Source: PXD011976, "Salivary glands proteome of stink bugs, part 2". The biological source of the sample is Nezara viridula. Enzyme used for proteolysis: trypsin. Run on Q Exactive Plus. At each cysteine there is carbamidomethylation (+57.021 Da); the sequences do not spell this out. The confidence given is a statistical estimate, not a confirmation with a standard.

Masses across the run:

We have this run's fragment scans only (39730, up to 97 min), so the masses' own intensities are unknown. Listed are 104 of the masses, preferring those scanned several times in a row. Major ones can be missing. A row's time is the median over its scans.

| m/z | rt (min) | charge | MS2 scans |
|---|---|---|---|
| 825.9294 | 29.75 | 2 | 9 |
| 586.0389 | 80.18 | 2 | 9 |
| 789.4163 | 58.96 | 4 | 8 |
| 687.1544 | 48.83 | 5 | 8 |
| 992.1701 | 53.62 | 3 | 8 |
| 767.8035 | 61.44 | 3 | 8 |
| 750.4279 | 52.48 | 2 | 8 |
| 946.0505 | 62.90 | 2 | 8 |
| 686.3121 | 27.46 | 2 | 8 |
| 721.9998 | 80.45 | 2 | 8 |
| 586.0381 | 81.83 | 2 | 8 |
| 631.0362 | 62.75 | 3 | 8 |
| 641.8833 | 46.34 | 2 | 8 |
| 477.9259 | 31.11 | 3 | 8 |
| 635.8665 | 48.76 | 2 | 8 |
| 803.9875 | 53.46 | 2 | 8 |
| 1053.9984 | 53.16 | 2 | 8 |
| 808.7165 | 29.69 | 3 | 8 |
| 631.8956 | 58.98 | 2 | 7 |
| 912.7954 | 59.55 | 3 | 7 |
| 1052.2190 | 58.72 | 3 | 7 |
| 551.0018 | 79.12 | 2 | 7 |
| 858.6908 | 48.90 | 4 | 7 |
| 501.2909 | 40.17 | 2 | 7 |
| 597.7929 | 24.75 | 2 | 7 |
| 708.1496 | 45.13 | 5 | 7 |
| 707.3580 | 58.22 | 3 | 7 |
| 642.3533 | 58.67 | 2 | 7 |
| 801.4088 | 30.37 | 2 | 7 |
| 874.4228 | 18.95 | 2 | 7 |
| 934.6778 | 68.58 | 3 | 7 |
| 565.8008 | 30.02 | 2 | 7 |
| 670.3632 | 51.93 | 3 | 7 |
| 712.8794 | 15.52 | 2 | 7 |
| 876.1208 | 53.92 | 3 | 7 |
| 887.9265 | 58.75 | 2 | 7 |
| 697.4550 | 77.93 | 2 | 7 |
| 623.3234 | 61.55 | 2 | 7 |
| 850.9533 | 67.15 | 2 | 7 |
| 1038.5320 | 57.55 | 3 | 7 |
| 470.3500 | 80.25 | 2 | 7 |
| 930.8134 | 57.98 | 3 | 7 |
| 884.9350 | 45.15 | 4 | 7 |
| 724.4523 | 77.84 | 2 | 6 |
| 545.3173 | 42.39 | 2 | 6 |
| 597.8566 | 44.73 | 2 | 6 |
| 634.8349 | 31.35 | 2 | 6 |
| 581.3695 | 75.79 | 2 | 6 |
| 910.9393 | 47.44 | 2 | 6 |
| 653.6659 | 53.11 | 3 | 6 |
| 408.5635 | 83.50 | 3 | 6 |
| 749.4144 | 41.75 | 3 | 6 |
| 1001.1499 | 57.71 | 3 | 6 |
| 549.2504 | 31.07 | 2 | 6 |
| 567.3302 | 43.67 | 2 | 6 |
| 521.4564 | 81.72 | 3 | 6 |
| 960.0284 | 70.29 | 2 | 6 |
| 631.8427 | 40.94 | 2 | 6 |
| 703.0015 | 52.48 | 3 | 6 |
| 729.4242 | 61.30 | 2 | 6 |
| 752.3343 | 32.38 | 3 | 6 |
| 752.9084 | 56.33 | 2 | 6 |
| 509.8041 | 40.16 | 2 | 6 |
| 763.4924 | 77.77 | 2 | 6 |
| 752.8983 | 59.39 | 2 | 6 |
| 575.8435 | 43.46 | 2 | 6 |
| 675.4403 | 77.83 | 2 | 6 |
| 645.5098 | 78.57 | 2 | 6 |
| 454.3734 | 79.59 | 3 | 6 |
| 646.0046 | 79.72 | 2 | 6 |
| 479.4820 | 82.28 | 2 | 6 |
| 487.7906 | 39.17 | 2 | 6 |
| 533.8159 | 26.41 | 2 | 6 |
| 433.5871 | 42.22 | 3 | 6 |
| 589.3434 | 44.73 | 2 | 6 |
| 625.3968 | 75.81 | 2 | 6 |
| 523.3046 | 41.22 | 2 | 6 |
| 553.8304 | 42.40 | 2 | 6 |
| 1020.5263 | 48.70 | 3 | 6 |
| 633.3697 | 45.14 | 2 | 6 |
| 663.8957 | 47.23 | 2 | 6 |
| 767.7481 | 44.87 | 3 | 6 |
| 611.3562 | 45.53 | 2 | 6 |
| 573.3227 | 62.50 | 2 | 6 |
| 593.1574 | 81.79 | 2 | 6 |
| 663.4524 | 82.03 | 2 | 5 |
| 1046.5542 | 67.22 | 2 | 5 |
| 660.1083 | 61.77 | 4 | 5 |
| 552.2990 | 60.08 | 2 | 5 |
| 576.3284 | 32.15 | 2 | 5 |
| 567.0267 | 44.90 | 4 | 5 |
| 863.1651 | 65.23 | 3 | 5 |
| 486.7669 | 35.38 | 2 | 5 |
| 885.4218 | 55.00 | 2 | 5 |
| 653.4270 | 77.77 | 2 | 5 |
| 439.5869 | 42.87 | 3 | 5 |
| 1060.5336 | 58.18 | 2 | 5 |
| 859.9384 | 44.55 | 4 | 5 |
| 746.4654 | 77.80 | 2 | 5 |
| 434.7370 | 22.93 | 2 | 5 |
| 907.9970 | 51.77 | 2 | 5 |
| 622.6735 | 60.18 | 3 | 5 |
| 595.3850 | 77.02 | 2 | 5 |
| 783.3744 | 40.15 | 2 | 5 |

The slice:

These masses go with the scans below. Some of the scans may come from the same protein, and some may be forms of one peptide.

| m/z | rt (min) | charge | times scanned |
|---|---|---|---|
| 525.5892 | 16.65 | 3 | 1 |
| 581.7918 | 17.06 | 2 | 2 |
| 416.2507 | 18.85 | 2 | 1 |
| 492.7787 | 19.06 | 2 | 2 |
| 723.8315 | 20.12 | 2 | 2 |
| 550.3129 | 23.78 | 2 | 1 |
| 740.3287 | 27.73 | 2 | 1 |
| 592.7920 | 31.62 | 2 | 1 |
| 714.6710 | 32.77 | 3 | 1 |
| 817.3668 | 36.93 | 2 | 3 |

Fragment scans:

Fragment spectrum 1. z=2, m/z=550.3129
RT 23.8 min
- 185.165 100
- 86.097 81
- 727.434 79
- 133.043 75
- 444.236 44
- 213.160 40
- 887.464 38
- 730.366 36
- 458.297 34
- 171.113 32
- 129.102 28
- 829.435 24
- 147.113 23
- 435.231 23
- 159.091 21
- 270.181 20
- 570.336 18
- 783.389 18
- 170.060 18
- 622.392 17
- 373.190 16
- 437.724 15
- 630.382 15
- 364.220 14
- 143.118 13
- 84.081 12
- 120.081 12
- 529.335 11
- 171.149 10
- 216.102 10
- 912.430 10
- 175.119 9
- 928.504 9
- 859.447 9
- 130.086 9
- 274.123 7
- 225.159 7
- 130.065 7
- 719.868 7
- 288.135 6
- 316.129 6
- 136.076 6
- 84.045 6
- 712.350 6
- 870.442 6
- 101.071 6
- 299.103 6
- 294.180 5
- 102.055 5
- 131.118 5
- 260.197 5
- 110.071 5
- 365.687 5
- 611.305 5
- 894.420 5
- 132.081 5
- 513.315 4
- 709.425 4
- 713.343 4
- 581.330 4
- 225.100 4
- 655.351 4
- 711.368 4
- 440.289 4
Peak annotations: [(84.081, "immonium K-17"), (86.097, "immonium L/I"), (129.102, "y1-18"), (130.086, "y1-17"), (133.043, "immonium C(cam)"), (147.113, "y1"), (185.165, "a2"), (213.160, "b2"), (260.197, "y2"), (274.123, "internal-IC"), (364.220, "y7(2+)"), (373.190, "b3"), (435.231, "y8-18(2+)"), (440.289, "y4-18"), (444.236, "y8(2+)"), (458.297, "y4"), (529.335, "y5"), (581.330, "internal-PTAPTI"), (630.382, "y6"), (709.425, "y7-18"), (727.434, "y7"), (870.442, "y8-17"), (887.464, "y8")]
Candidate sequences:
* VICPTAPTIK: 99%
Protein: palmitoyl-protein hydrolase (NEZAVI_LOCUS8235, A0A9P0HAY6)

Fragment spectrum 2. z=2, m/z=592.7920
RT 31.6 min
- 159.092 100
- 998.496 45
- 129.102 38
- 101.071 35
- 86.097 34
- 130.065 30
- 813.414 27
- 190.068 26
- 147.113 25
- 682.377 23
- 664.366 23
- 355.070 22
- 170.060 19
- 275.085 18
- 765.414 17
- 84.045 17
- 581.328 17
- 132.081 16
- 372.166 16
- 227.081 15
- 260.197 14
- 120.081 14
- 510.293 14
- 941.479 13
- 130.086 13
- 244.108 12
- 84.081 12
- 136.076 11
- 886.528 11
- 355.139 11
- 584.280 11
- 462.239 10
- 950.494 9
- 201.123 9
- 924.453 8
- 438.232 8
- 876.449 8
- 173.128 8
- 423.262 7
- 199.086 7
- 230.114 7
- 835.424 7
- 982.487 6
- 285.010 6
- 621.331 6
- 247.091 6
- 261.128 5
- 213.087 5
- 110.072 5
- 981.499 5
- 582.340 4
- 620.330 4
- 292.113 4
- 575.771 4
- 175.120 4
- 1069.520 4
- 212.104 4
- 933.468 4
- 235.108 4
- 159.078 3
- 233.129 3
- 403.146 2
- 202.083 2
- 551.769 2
Peak annotations: [(84.045, "immonium Q-17"), (84.081, "immonium K-17"), (86.097, "immonium L/I"), (101.071, "immonium Q"), (129.102, "y1-18"), (130.086, "y1-17"), (136.076, "immonium Y"), (147.113, "y1"), (159.078, "internal-AS"), (159.092, "immonium W"), (244.108, "b2"), (260.197, "y2"), (355.139, "b3-17"), (372.166, "b3"), (423.262, "y3"), (462.239, "y8-18(2+)"), (510.293, "y4"), (581.328, "y5"), (584.280, "prec-17(2+)"), (664.366, "y6-18"), (682.377, "y6"), (813.414, "y7"), (924.453, "y8-17"), (941.479, "y8"), (998.496, "y9")]
Candidate sequences:
* WGQMTASYLK: 99%
Protein: palmitoyl-protein hydrolase (NEZAVI_LOCUS8235, A0A9P0HAY6)

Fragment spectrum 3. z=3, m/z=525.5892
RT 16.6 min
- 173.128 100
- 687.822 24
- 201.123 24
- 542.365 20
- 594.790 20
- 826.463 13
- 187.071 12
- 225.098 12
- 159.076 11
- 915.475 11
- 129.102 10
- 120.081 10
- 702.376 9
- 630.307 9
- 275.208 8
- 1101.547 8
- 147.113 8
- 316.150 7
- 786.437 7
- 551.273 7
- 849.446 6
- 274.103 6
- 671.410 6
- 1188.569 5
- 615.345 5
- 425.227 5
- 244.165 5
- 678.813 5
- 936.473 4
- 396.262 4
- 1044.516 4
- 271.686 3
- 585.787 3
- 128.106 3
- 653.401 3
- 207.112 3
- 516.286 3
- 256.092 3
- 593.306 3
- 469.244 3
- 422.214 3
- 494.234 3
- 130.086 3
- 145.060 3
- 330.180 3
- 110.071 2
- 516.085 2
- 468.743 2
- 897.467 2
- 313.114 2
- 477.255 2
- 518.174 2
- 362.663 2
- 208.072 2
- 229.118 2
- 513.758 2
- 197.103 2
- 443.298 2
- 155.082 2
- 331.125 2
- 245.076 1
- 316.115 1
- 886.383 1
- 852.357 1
Peak annotations: [(129.102, "y1-18"), (130.086, "y1-17"), (145.060, "internal-SG"), (147.113, "y1"), (155.082, "internal-PG"), (159.076, "internal-AS"), (173.128, "a2"), (187.071, "internal-DA"), (201.123, "b2"), (229.118, "internal-LD"), (245.076, "internal-ED"), (256.092, "internal-DAS-18"), (271.686, "y5(2+)"), (274.103, "internal-DAS"), (275.208, "y2"), (316.115, "internal-GEE"), (316.150, "b3"), (331.125, "internal-DASG"), (396.262, "internal-PGIK"), (513.758, "y9-18(2+)"), (542.365, "y5"), (551.273, "y10(2+)"), (585.787, "y11-18(2+)"), (594.790, "y11(2+)"), (630.307, "y12(2+)"), (653.401, "y6-18"), (671.410, "y6"), (678.813, "y13-18(2+)"), (687.822, "y13(2+)"), (786.437, "y7"), (897.467, "y8-18"), (915.475, "y8"), (1044.516, "y9"), (1101.547, "y10"), (1188.569, "y11")]
Candidate sequences:
* SLDASGEEDEPGIKK: 99%
Protein: palmitoyl-protein hydrolase (NEZAVI_LOCUS8235, A0A9P0HAY6)
Another precursor seems to contribute: LSFSGDAKPK/2 at m/z 525.29, with y2 244.165, y4 443.298, y6 615.345, y7 702.376, y8 849.446, y9 936.473

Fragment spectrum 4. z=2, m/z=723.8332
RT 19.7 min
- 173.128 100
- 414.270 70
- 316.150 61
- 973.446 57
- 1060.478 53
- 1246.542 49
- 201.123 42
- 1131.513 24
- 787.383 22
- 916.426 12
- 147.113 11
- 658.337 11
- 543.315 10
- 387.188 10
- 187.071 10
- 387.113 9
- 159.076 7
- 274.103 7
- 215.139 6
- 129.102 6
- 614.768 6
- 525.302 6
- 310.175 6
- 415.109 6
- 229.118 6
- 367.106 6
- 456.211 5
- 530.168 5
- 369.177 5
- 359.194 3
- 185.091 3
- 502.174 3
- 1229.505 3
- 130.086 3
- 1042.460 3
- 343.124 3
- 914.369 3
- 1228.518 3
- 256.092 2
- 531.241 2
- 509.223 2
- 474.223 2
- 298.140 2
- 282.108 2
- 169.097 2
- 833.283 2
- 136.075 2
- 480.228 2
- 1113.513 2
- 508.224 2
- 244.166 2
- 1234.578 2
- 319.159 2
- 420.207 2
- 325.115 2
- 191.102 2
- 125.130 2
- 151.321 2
Relative to scan 3, the neutral mass is about 128.09 Da lighter. Recurring here: scan 3's b2, b3 and y1. Shifted by that mass: that scan's y5 to 414.270 (y4 here), y6 to 543.315 (y5 here), y7 to 658.337 (y6 here), y8 to 787.383 (y7 here), y9 to 916.426 (y8 here).
Peak annotations: [(129.102, "y1-18"), (130.086, "y1-17"), (147.113, "y1"), (159.076, "internal-AS"), (173.128, "a2"), (187.071, "internal-DA"), (201.123, "b2"), (229.118, "internal-LD"), (256.092, "internal-DAS-18"), (274.103, "internal-DAS"), (298.140, "b3-18"), (316.150, "b3"), (359.194, "a4"), (369.177, "b4-18"), (387.188, "b4"), (414.270, "y4"), (456.211, "b5-18"), (474.223, "b5"), (525.302, "y5-18"), (531.241, "b6"), (543.315, "y5"), (614.768, "y12-18(2+)"), (658.337, "y6"), (787.383, "y7"), (916.426, "y8"), (973.446, "y9"), (1042.460, "y10-18"), (1060.478, "y10"), (1113.513, "y11-18"), (1131.513, "y11"), (1229.505, "y12-17"), (1246.542, "y12")]
Candidate sequences:
* SLDASGEEDEPGIK: 99%
Protein: palmitoyl-protein hydrolase (NEZAVI_LOCUS8235, A0A9P0HAY6)

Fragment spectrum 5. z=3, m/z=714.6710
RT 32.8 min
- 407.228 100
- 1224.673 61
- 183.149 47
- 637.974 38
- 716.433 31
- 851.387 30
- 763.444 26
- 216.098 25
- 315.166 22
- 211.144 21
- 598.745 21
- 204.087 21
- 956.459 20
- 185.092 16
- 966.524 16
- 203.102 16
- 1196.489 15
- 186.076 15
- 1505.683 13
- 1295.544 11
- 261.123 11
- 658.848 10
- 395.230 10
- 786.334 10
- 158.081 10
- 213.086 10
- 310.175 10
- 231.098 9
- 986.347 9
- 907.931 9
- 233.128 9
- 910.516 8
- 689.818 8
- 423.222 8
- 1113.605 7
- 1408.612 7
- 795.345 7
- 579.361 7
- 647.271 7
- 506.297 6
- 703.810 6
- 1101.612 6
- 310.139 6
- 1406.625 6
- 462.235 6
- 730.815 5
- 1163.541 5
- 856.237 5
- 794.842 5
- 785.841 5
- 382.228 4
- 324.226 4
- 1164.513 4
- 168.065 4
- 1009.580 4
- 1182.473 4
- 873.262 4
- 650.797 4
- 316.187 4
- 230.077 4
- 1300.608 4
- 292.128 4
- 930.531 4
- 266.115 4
Peak annotations: [(203.102, "a2"), (213.086, "b2-18"), (231.098, "b2"), (310.139, "b3-18"), (310.175, "y2"), (324.226, "internal-PII"), (407.228, "y3"), (423.222, "b4-18"), (506.297, "y4"), (637.974, "y16(3+)"), (647.271, "b11-18(2+)"), (650.797, "y11(2+)"), (716.433, "y6"), (730.815, "y12(2+)"), (785.841, "y13-18(2+)"), (786.334, "y13-17(2+)"), (794.842, "y13(2+)"), (795.345, "y13(2+) isotope"), (851.387, "y14(2+)"), (907.931, "y15(2+)"), (956.459, "y16(2+)"), (1163.541, "y10"), (1300.608, "y11")]
Candidate sequences:
* ETPIIQCHGDCDPLVPYK: 99%
Protein: palmitoyl-protein hydrolase (NEZAVI_LOCUS8235, A0A9P0HAY6)

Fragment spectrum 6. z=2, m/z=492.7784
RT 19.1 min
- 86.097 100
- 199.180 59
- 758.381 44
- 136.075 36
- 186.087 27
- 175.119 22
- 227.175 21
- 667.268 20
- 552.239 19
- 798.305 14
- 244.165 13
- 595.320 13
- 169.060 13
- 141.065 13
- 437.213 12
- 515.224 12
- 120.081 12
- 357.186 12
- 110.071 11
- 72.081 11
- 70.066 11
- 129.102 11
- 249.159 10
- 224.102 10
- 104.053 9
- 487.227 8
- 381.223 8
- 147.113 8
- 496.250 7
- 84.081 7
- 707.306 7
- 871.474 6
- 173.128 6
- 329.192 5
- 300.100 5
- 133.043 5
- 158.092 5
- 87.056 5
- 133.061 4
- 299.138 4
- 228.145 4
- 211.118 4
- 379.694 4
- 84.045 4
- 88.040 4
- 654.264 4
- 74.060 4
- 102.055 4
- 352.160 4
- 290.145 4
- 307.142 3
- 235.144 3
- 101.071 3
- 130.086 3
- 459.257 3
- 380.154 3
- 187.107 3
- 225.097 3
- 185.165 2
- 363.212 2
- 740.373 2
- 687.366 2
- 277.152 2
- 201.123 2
Peak annotations: [(70.066, "immonium P"), (72.081, "immonium V"), (84.081, "immonium K-17"), (86.097, "immonium L/I"), (88.040, "immonium D"), (110.071, "immonium H"), (129.102, "y1-18"), (130.086, "y1-17"), (136.075, "immonium Y"), (147.113, "y1"), (199.180, "a2"), (227.175, "b2"), (244.165, "y2"), (249.159, "internal-LY-28"), (277.152, "internal-LY"), (352.160, "internal-VDH"), (363.212, "y3-18"), (379.694, "y6(2+)"), (381.223, "y3"), (496.250, "y4"), (515.224, "internal-YVDH"), (595.320, "y5"), (740.373, "y6-18"), (758.381, "y6")]
Candidate sequences:
* LLYVDHPK: 99%
Protein: Neuropeptide (NEZAVI_LOCUS12222, A0A9P0HKX8)

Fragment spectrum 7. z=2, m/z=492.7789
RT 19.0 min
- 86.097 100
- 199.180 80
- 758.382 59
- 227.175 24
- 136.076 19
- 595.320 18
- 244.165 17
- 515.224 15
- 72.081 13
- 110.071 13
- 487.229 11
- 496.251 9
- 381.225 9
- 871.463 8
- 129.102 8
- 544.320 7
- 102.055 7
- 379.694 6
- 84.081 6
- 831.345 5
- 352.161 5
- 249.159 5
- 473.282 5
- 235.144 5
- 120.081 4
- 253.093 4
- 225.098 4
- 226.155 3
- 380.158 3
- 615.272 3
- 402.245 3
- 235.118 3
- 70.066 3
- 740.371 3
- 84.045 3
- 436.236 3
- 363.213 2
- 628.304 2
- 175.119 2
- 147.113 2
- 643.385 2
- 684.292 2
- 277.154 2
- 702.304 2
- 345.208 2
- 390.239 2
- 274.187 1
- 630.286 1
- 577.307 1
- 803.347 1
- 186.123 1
Same precursor as scan 6 and at about the same time. Recurring here: that scan's b2, y1, y2, y3, y4, y5, y6 and y6(2+).
Peak annotations: [(70.066, "immonium P"), (72.081, "immonium V"), (84.081, "immonium K-17"), (86.097, "immonium L/I"), (110.071, "immonium H"), (129.102, "y1-18"), (136.076, "immonium Y"), (147.113, "y1"), (199.180, "a2"), (225.098, "internal-DH-28"), (226.155, "y2-18"), (227.175, "b2"), (235.118, "internal-HP"), (244.165, "y2"), (249.159, "internal-LY-28"), (253.093, "internal-DH"), (277.154, "internal-LY"), (352.161, "internal-VDH"), (363.213, "y3-18"), (379.694, "y6(2+)"), (381.225, "y3"), (390.239, "b3"), (436.236, "y7(2+)"), (496.251, "y4"), (515.224, "internal-YVDH"), (577.307, "y5-18"), (595.320, "y5"), (740.371, "y6-18"), (758.382, "y6"), (871.463, "y7")]
Candidate sequences:
* LLYVDHPK: 99%
Protein: Neuropeptide (NEZAVI_LOCUS12222, A0A9P0HKX8)

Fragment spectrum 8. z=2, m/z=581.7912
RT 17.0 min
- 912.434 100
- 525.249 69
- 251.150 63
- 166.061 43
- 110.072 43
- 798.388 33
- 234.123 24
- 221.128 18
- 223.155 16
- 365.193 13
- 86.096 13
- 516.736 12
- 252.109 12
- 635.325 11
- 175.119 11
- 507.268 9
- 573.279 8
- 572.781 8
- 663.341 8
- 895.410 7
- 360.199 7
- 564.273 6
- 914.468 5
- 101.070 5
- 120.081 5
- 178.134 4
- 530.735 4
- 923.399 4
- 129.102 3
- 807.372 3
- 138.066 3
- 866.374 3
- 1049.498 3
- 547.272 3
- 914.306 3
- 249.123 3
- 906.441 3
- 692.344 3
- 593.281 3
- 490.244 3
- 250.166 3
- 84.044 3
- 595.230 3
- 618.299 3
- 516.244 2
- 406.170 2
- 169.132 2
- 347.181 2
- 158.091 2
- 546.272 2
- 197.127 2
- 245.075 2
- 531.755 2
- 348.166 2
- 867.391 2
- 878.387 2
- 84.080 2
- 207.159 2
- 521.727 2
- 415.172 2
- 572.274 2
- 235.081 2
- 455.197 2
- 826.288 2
Peak annotations: [(84.044, "immonium Q-17"), (86.096, "immonium L/I"), (101.070, "immonium Q"), (110.072, "immonium H"), (120.081, "immonium F"), (158.091, "y1-17"), (175.119, "y1"), (223.155, "a2"), (251.150, "b2"), (252.109, "internal-HN"), (347.181, "b3-18"), (348.166, "b3-17"), (360.199, "y3"), (365.193, "b3"), (406.170, "internal-NYQ"), (415.172, "internal-HNY"), (490.244, "y4-17"), (507.268, "y4"), (516.736, "y8-17(2+)"), (525.249, "y8(2+)"), (572.781, "prec-18(2+)"), (573.279, "prec-17(2+)"), (618.299, "y5-17"), (635.325, "y5"), (798.388, "y6"), (895.410, "y7-17"), (912.434, "y7"), (1049.498, "y8")]
Candidate sequences:
* IHNYQFGQR: 99%
Protein: Neuropeptide (NEZAVI_LOCUS12222, A0A9P0HKX8)

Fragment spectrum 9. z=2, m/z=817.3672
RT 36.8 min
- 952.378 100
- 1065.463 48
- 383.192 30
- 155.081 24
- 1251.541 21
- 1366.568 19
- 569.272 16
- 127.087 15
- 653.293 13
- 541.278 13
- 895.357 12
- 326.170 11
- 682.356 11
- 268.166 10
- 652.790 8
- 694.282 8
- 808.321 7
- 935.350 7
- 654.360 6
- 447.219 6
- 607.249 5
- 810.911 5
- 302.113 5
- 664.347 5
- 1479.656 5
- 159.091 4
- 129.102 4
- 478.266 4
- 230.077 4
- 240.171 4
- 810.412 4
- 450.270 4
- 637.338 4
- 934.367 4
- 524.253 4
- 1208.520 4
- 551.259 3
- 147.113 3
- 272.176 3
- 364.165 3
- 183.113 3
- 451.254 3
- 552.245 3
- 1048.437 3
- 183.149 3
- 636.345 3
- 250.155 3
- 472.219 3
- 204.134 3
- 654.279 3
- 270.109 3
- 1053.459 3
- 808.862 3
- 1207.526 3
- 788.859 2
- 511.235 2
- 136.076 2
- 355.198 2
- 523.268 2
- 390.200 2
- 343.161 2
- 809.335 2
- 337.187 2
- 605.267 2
Peak annotations: [(127.087, "a2"), (129.102, "y1-18"), (147.113, "y1"), (155.081, "b2"), (159.091, "immonium W"), (240.171, "a3"), (250.155, "b3-18"), (268.166, "b3"), (302.113, "internal-DW"), (326.170, "internal-PLD"), (355.198, "a4"), (383.192, "b4"), (390.200, "y3"), (447.219, "y4"), (472.219, "internal-DWIG"), (541.278, "a5"), (551.259, "b5-18"), (569.272, "b5"), (607.249, "y5"), (654.360, "a6"), (664.347, "b6-18"), (682.356, "b6"), (694.282, "y6"), (788.859, "y14(2+)"), (808.321, "y7"), (895.357, "y8"), (934.367, "y9-18"), (935.350, "y9-17"), (952.378, "y9"), (1048.437, "y10-17"), (1065.463, "y10"), (1251.541, "y11"), (1366.568, "y12"), (1479.656, "y13")]
Candidate sequences:
* GPLDWIGSNSCGNEK: 99%
Protein: Neuropeptide (NEZAVI_LOCUS12222, A0A9P0HKX8)

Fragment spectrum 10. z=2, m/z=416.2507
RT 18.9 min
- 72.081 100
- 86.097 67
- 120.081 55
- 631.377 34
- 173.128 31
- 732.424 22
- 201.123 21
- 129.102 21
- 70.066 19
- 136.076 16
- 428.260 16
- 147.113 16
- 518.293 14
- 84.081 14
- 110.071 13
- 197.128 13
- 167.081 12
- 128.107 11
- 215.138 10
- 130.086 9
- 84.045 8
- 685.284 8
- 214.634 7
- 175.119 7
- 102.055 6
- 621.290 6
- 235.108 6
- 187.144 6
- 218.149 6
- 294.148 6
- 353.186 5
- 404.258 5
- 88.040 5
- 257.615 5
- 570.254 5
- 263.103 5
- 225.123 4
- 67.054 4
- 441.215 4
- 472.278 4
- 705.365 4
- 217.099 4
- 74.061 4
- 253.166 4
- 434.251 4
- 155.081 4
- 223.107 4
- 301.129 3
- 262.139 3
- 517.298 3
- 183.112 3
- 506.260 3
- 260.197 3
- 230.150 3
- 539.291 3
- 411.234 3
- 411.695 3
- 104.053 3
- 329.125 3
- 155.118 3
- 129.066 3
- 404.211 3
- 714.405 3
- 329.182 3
Peak annotations: [(72.081, "immonium V"), (74.061, "immonium T"), (84.081, "immonium K-17"), (86.097, "immonium L/I"), (129.102, "y1-18"), (130.086, "y1-17"), (147.113, "y1"), (173.128, "a2"), (183.112, "b2-18"), (187.144, "internal-TL-28"), (197.128, "internal-TL-18"), (201.123, "b2"), (215.138, "internal-TL"), (260.197, "y2"), (329.182, "internal-TLN"), (518.293, "y5"), (631.377, "y6"), (732.424, "y7")]
Candidate sequences:
* VTLNSGLK: 90%
Protein: palmitoyl-protein hydrolase (NEZAVI_LOCUS8235, A0A9P0HAY6)

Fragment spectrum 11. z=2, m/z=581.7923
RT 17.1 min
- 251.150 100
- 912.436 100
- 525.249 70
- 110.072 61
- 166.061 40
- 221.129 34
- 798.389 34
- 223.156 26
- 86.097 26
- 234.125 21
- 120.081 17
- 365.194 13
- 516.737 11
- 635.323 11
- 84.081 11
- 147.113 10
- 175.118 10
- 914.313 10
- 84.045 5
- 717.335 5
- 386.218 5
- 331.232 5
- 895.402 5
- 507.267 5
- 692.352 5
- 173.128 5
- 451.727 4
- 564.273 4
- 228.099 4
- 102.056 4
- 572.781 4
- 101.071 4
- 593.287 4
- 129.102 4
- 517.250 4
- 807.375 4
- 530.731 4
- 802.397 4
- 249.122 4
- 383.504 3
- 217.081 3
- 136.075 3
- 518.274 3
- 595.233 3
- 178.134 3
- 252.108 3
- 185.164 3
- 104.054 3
Same precursor as scan 8 and at about the same time. Shared peaks include that scan's b2, b3, y1, y4, y5, y6, y7 and y8(2+).
Peak annotations: [(84.045, "immonium Q-17"), (86.097, "immonium L/I"), (101.071, "immonium Q"), (110.072, "immonium H"), (120.081, "immonium F"), (136.075, "immonium Y"), (175.118, "y1"), (223.156, "a2"), (251.150, "b2"), (252.108, "internal-HN"), (365.194, "b3"), (507.267, "y4"), (516.737, "y8-17(2+)"), (525.249, "y8(2+)"), (572.781, "prec-18(2+)"), (635.323, "y5"), (798.389, "y6"), (895.402, "y7-17"), (912.436, "y7")]
Candidate sequences:
* IHNYQFGQR: 99%
Protein: Neuropeptide (NEZAVI_LOCUS12222, A0A9P0HKX8)

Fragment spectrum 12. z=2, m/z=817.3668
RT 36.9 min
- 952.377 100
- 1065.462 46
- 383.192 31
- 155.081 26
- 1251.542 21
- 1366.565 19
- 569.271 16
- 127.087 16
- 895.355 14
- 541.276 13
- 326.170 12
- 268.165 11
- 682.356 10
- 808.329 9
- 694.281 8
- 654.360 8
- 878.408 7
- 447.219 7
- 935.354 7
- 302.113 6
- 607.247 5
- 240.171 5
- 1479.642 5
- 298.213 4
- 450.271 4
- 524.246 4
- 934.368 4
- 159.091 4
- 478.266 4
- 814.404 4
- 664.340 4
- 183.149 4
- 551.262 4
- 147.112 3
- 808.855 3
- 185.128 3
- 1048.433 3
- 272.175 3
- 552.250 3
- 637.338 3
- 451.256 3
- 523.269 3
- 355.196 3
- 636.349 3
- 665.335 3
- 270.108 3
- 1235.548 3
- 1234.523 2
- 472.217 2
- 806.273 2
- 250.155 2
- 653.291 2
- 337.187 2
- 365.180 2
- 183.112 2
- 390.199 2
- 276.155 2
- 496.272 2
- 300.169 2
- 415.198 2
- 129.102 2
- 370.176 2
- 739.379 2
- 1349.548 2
The same precursor as scan 9 and at about the same time. Recurring here: that scan's y6, y7, y8, y9, y10, y11, y12 and y13.
Peak annotations: [(127.087, "a2"), (129.102, "y1-18"), (147.112, "y1"), (155.081, "b2"), (159.091, "immonium W"), (240.171, "a3"), (250.155, "b3-18"), (268.165, "b3"), (272.175, "internal-WI-28"), (276.155, "y2"), (300.169, "internal-WI"), (302.113, "internal-DW"), (326.170, "internal-PLD"), (355.196, "a4"), (365.180, "b4-18"), (383.192, "b4"), (390.199, "y3"), (415.198, "internal-LDW"), (447.219, "y4"), (472.217, "internal-DWIG"), (541.276, "a5"), (551.262, "b5-18"), (569.271, "b5"), (607.247, "y5"), (654.360, "a6"), (664.340, "b6-18"), (682.356, "b6"), (694.281, "y6"), (739.379, "b7"), (808.329, "y7"), (808.855, "prec-17(2+)"), (895.355, "y8"), (934.368, "y9-18"), (935.354, "y9-17"), (952.377, "y9"), (1048.433, "y10-17"), (1065.462, "y10"), (1234.523, "y11-17"), (1251.542, "y11"), (1349.548, "y12-17"), (1366.565, "y12"), (1479.642, "y13")]
Candidate sequences:
* GPLDWIGSNSCGNEK: 99%
Protein: Neuropeptide (NEZAVI_LOCUS12222, A0A9P0HKX8)

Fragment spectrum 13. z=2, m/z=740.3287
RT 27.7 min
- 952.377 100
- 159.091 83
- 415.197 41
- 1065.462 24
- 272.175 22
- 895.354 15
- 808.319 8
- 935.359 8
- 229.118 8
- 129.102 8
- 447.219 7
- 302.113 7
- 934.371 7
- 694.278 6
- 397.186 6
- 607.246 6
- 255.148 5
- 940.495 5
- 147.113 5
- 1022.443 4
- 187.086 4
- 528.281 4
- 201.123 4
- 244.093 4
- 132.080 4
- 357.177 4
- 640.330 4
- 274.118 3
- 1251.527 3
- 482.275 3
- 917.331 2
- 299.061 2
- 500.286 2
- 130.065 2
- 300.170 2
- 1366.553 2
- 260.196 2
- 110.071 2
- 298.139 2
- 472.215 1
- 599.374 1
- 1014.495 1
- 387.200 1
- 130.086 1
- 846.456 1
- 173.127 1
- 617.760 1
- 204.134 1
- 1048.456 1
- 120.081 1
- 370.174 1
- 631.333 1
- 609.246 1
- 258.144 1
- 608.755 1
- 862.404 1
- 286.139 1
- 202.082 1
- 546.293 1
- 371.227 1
Compared with scan 12, this peptide measures about 154.08 Da lighter. The peaks in common include that scan's y5, y6, y7, y8, y9, y10, y11 and y12. Shifted by that mass: scan 12's b4 to 229.118 (b2 here), b5 to 415.197 (b3 here), b6 to 528.281 (b4 here).
Peak annotations: [(129.102, "y1-18"), (130.086, "y1-17"), (147.113, "y1"), (159.091, "immonium W"), (201.123, "a2"), (202.082, "internal-SN"), (229.118, "b2"), (244.093, "internal-NE"), (258.144, "y2-18"), (272.175, "internal-WI-28"), (274.118, "internal-DW-28"), (300.170, "internal-WI"), (302.113, "internal-DW"), (387.200, "a3"), (397.186, "b3-18"), (415.197, "b3"), (447.219, "y4"), (472.215, "internal-DWIG"), (500.286, "a4"), (528.281, "b4"), (607.246, "y5"), (617.760, "y11-17(2+)"), (694.278, "y6"), (808.319, "y7"), (895.354, "y8"), (934.371, "y9-18"), (935.359, "y9-17"), (952.377, "y9"), (1065.462, "y10"), (1251.527, "y11"), (1366.553, "y12")]
Candidate sequences:
* LDWIGSNSCGNEK: 99%
Protein: Neuropeptide (NEZAVI_LOCUS12222, A0A9P0HKX8)

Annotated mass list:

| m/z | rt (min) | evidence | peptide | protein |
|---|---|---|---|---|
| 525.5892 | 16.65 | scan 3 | SLDASGEEDEPGIKK | palmitoyl-protein hydrolase (A0A9P0HAY6) |
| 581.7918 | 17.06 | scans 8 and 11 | IHNYQFGQR | Neuropeptide (A0A9P0HKX8) |
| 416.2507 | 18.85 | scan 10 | VTLNSGLK | palmitoyl-protein hydrolase (A0A9P0HAY6) |
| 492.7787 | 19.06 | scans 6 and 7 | LLYVDHPK | Neuropeptide (A0A9P0HKX8) |
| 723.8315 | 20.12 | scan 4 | SLDASGEEDEPGIK | palmitoyl-protein hydrolase (A0A9P0HAY6) |
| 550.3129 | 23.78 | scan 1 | VICPTAPTIK | palmitoyl-protein hydrolase (A0A9P0HAY6) |
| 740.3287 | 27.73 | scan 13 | LDWIGSNSCGNEK | Neuropeptide (A0A9P0HKX8) |
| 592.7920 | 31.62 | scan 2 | WGQMTASYLK | palmitoyl-protein hydrolase (A0A9P0HAY6) |
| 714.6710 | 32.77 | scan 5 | ETPIIQCHGDCDPLVPYK | palmitoyl-protein hydrolase (A0A9P0HAY6) |
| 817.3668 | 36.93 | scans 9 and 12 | GPLDWIGSNSCGNEK | Neuropeptide (A0A9P0HKX8) |

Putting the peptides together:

- Scans 1, 2, 3, 4, 5 and 10: 6 peptides of palmitoyl-protein hydrolase (NEZAVI_LOCUS8235, A0A9P0HAY6). These scans cover residues 45-62, 71-85 and 160-187 of its 224 residues.
- Scans 6, 7, 8, 9, 11, 12 and 13: 4 peptides of Neuropeptide (NEZAVI_LOCUS12222, A0A9P0HKX8). These scans cover residues 20-43 and 49-56 of its 132 residues.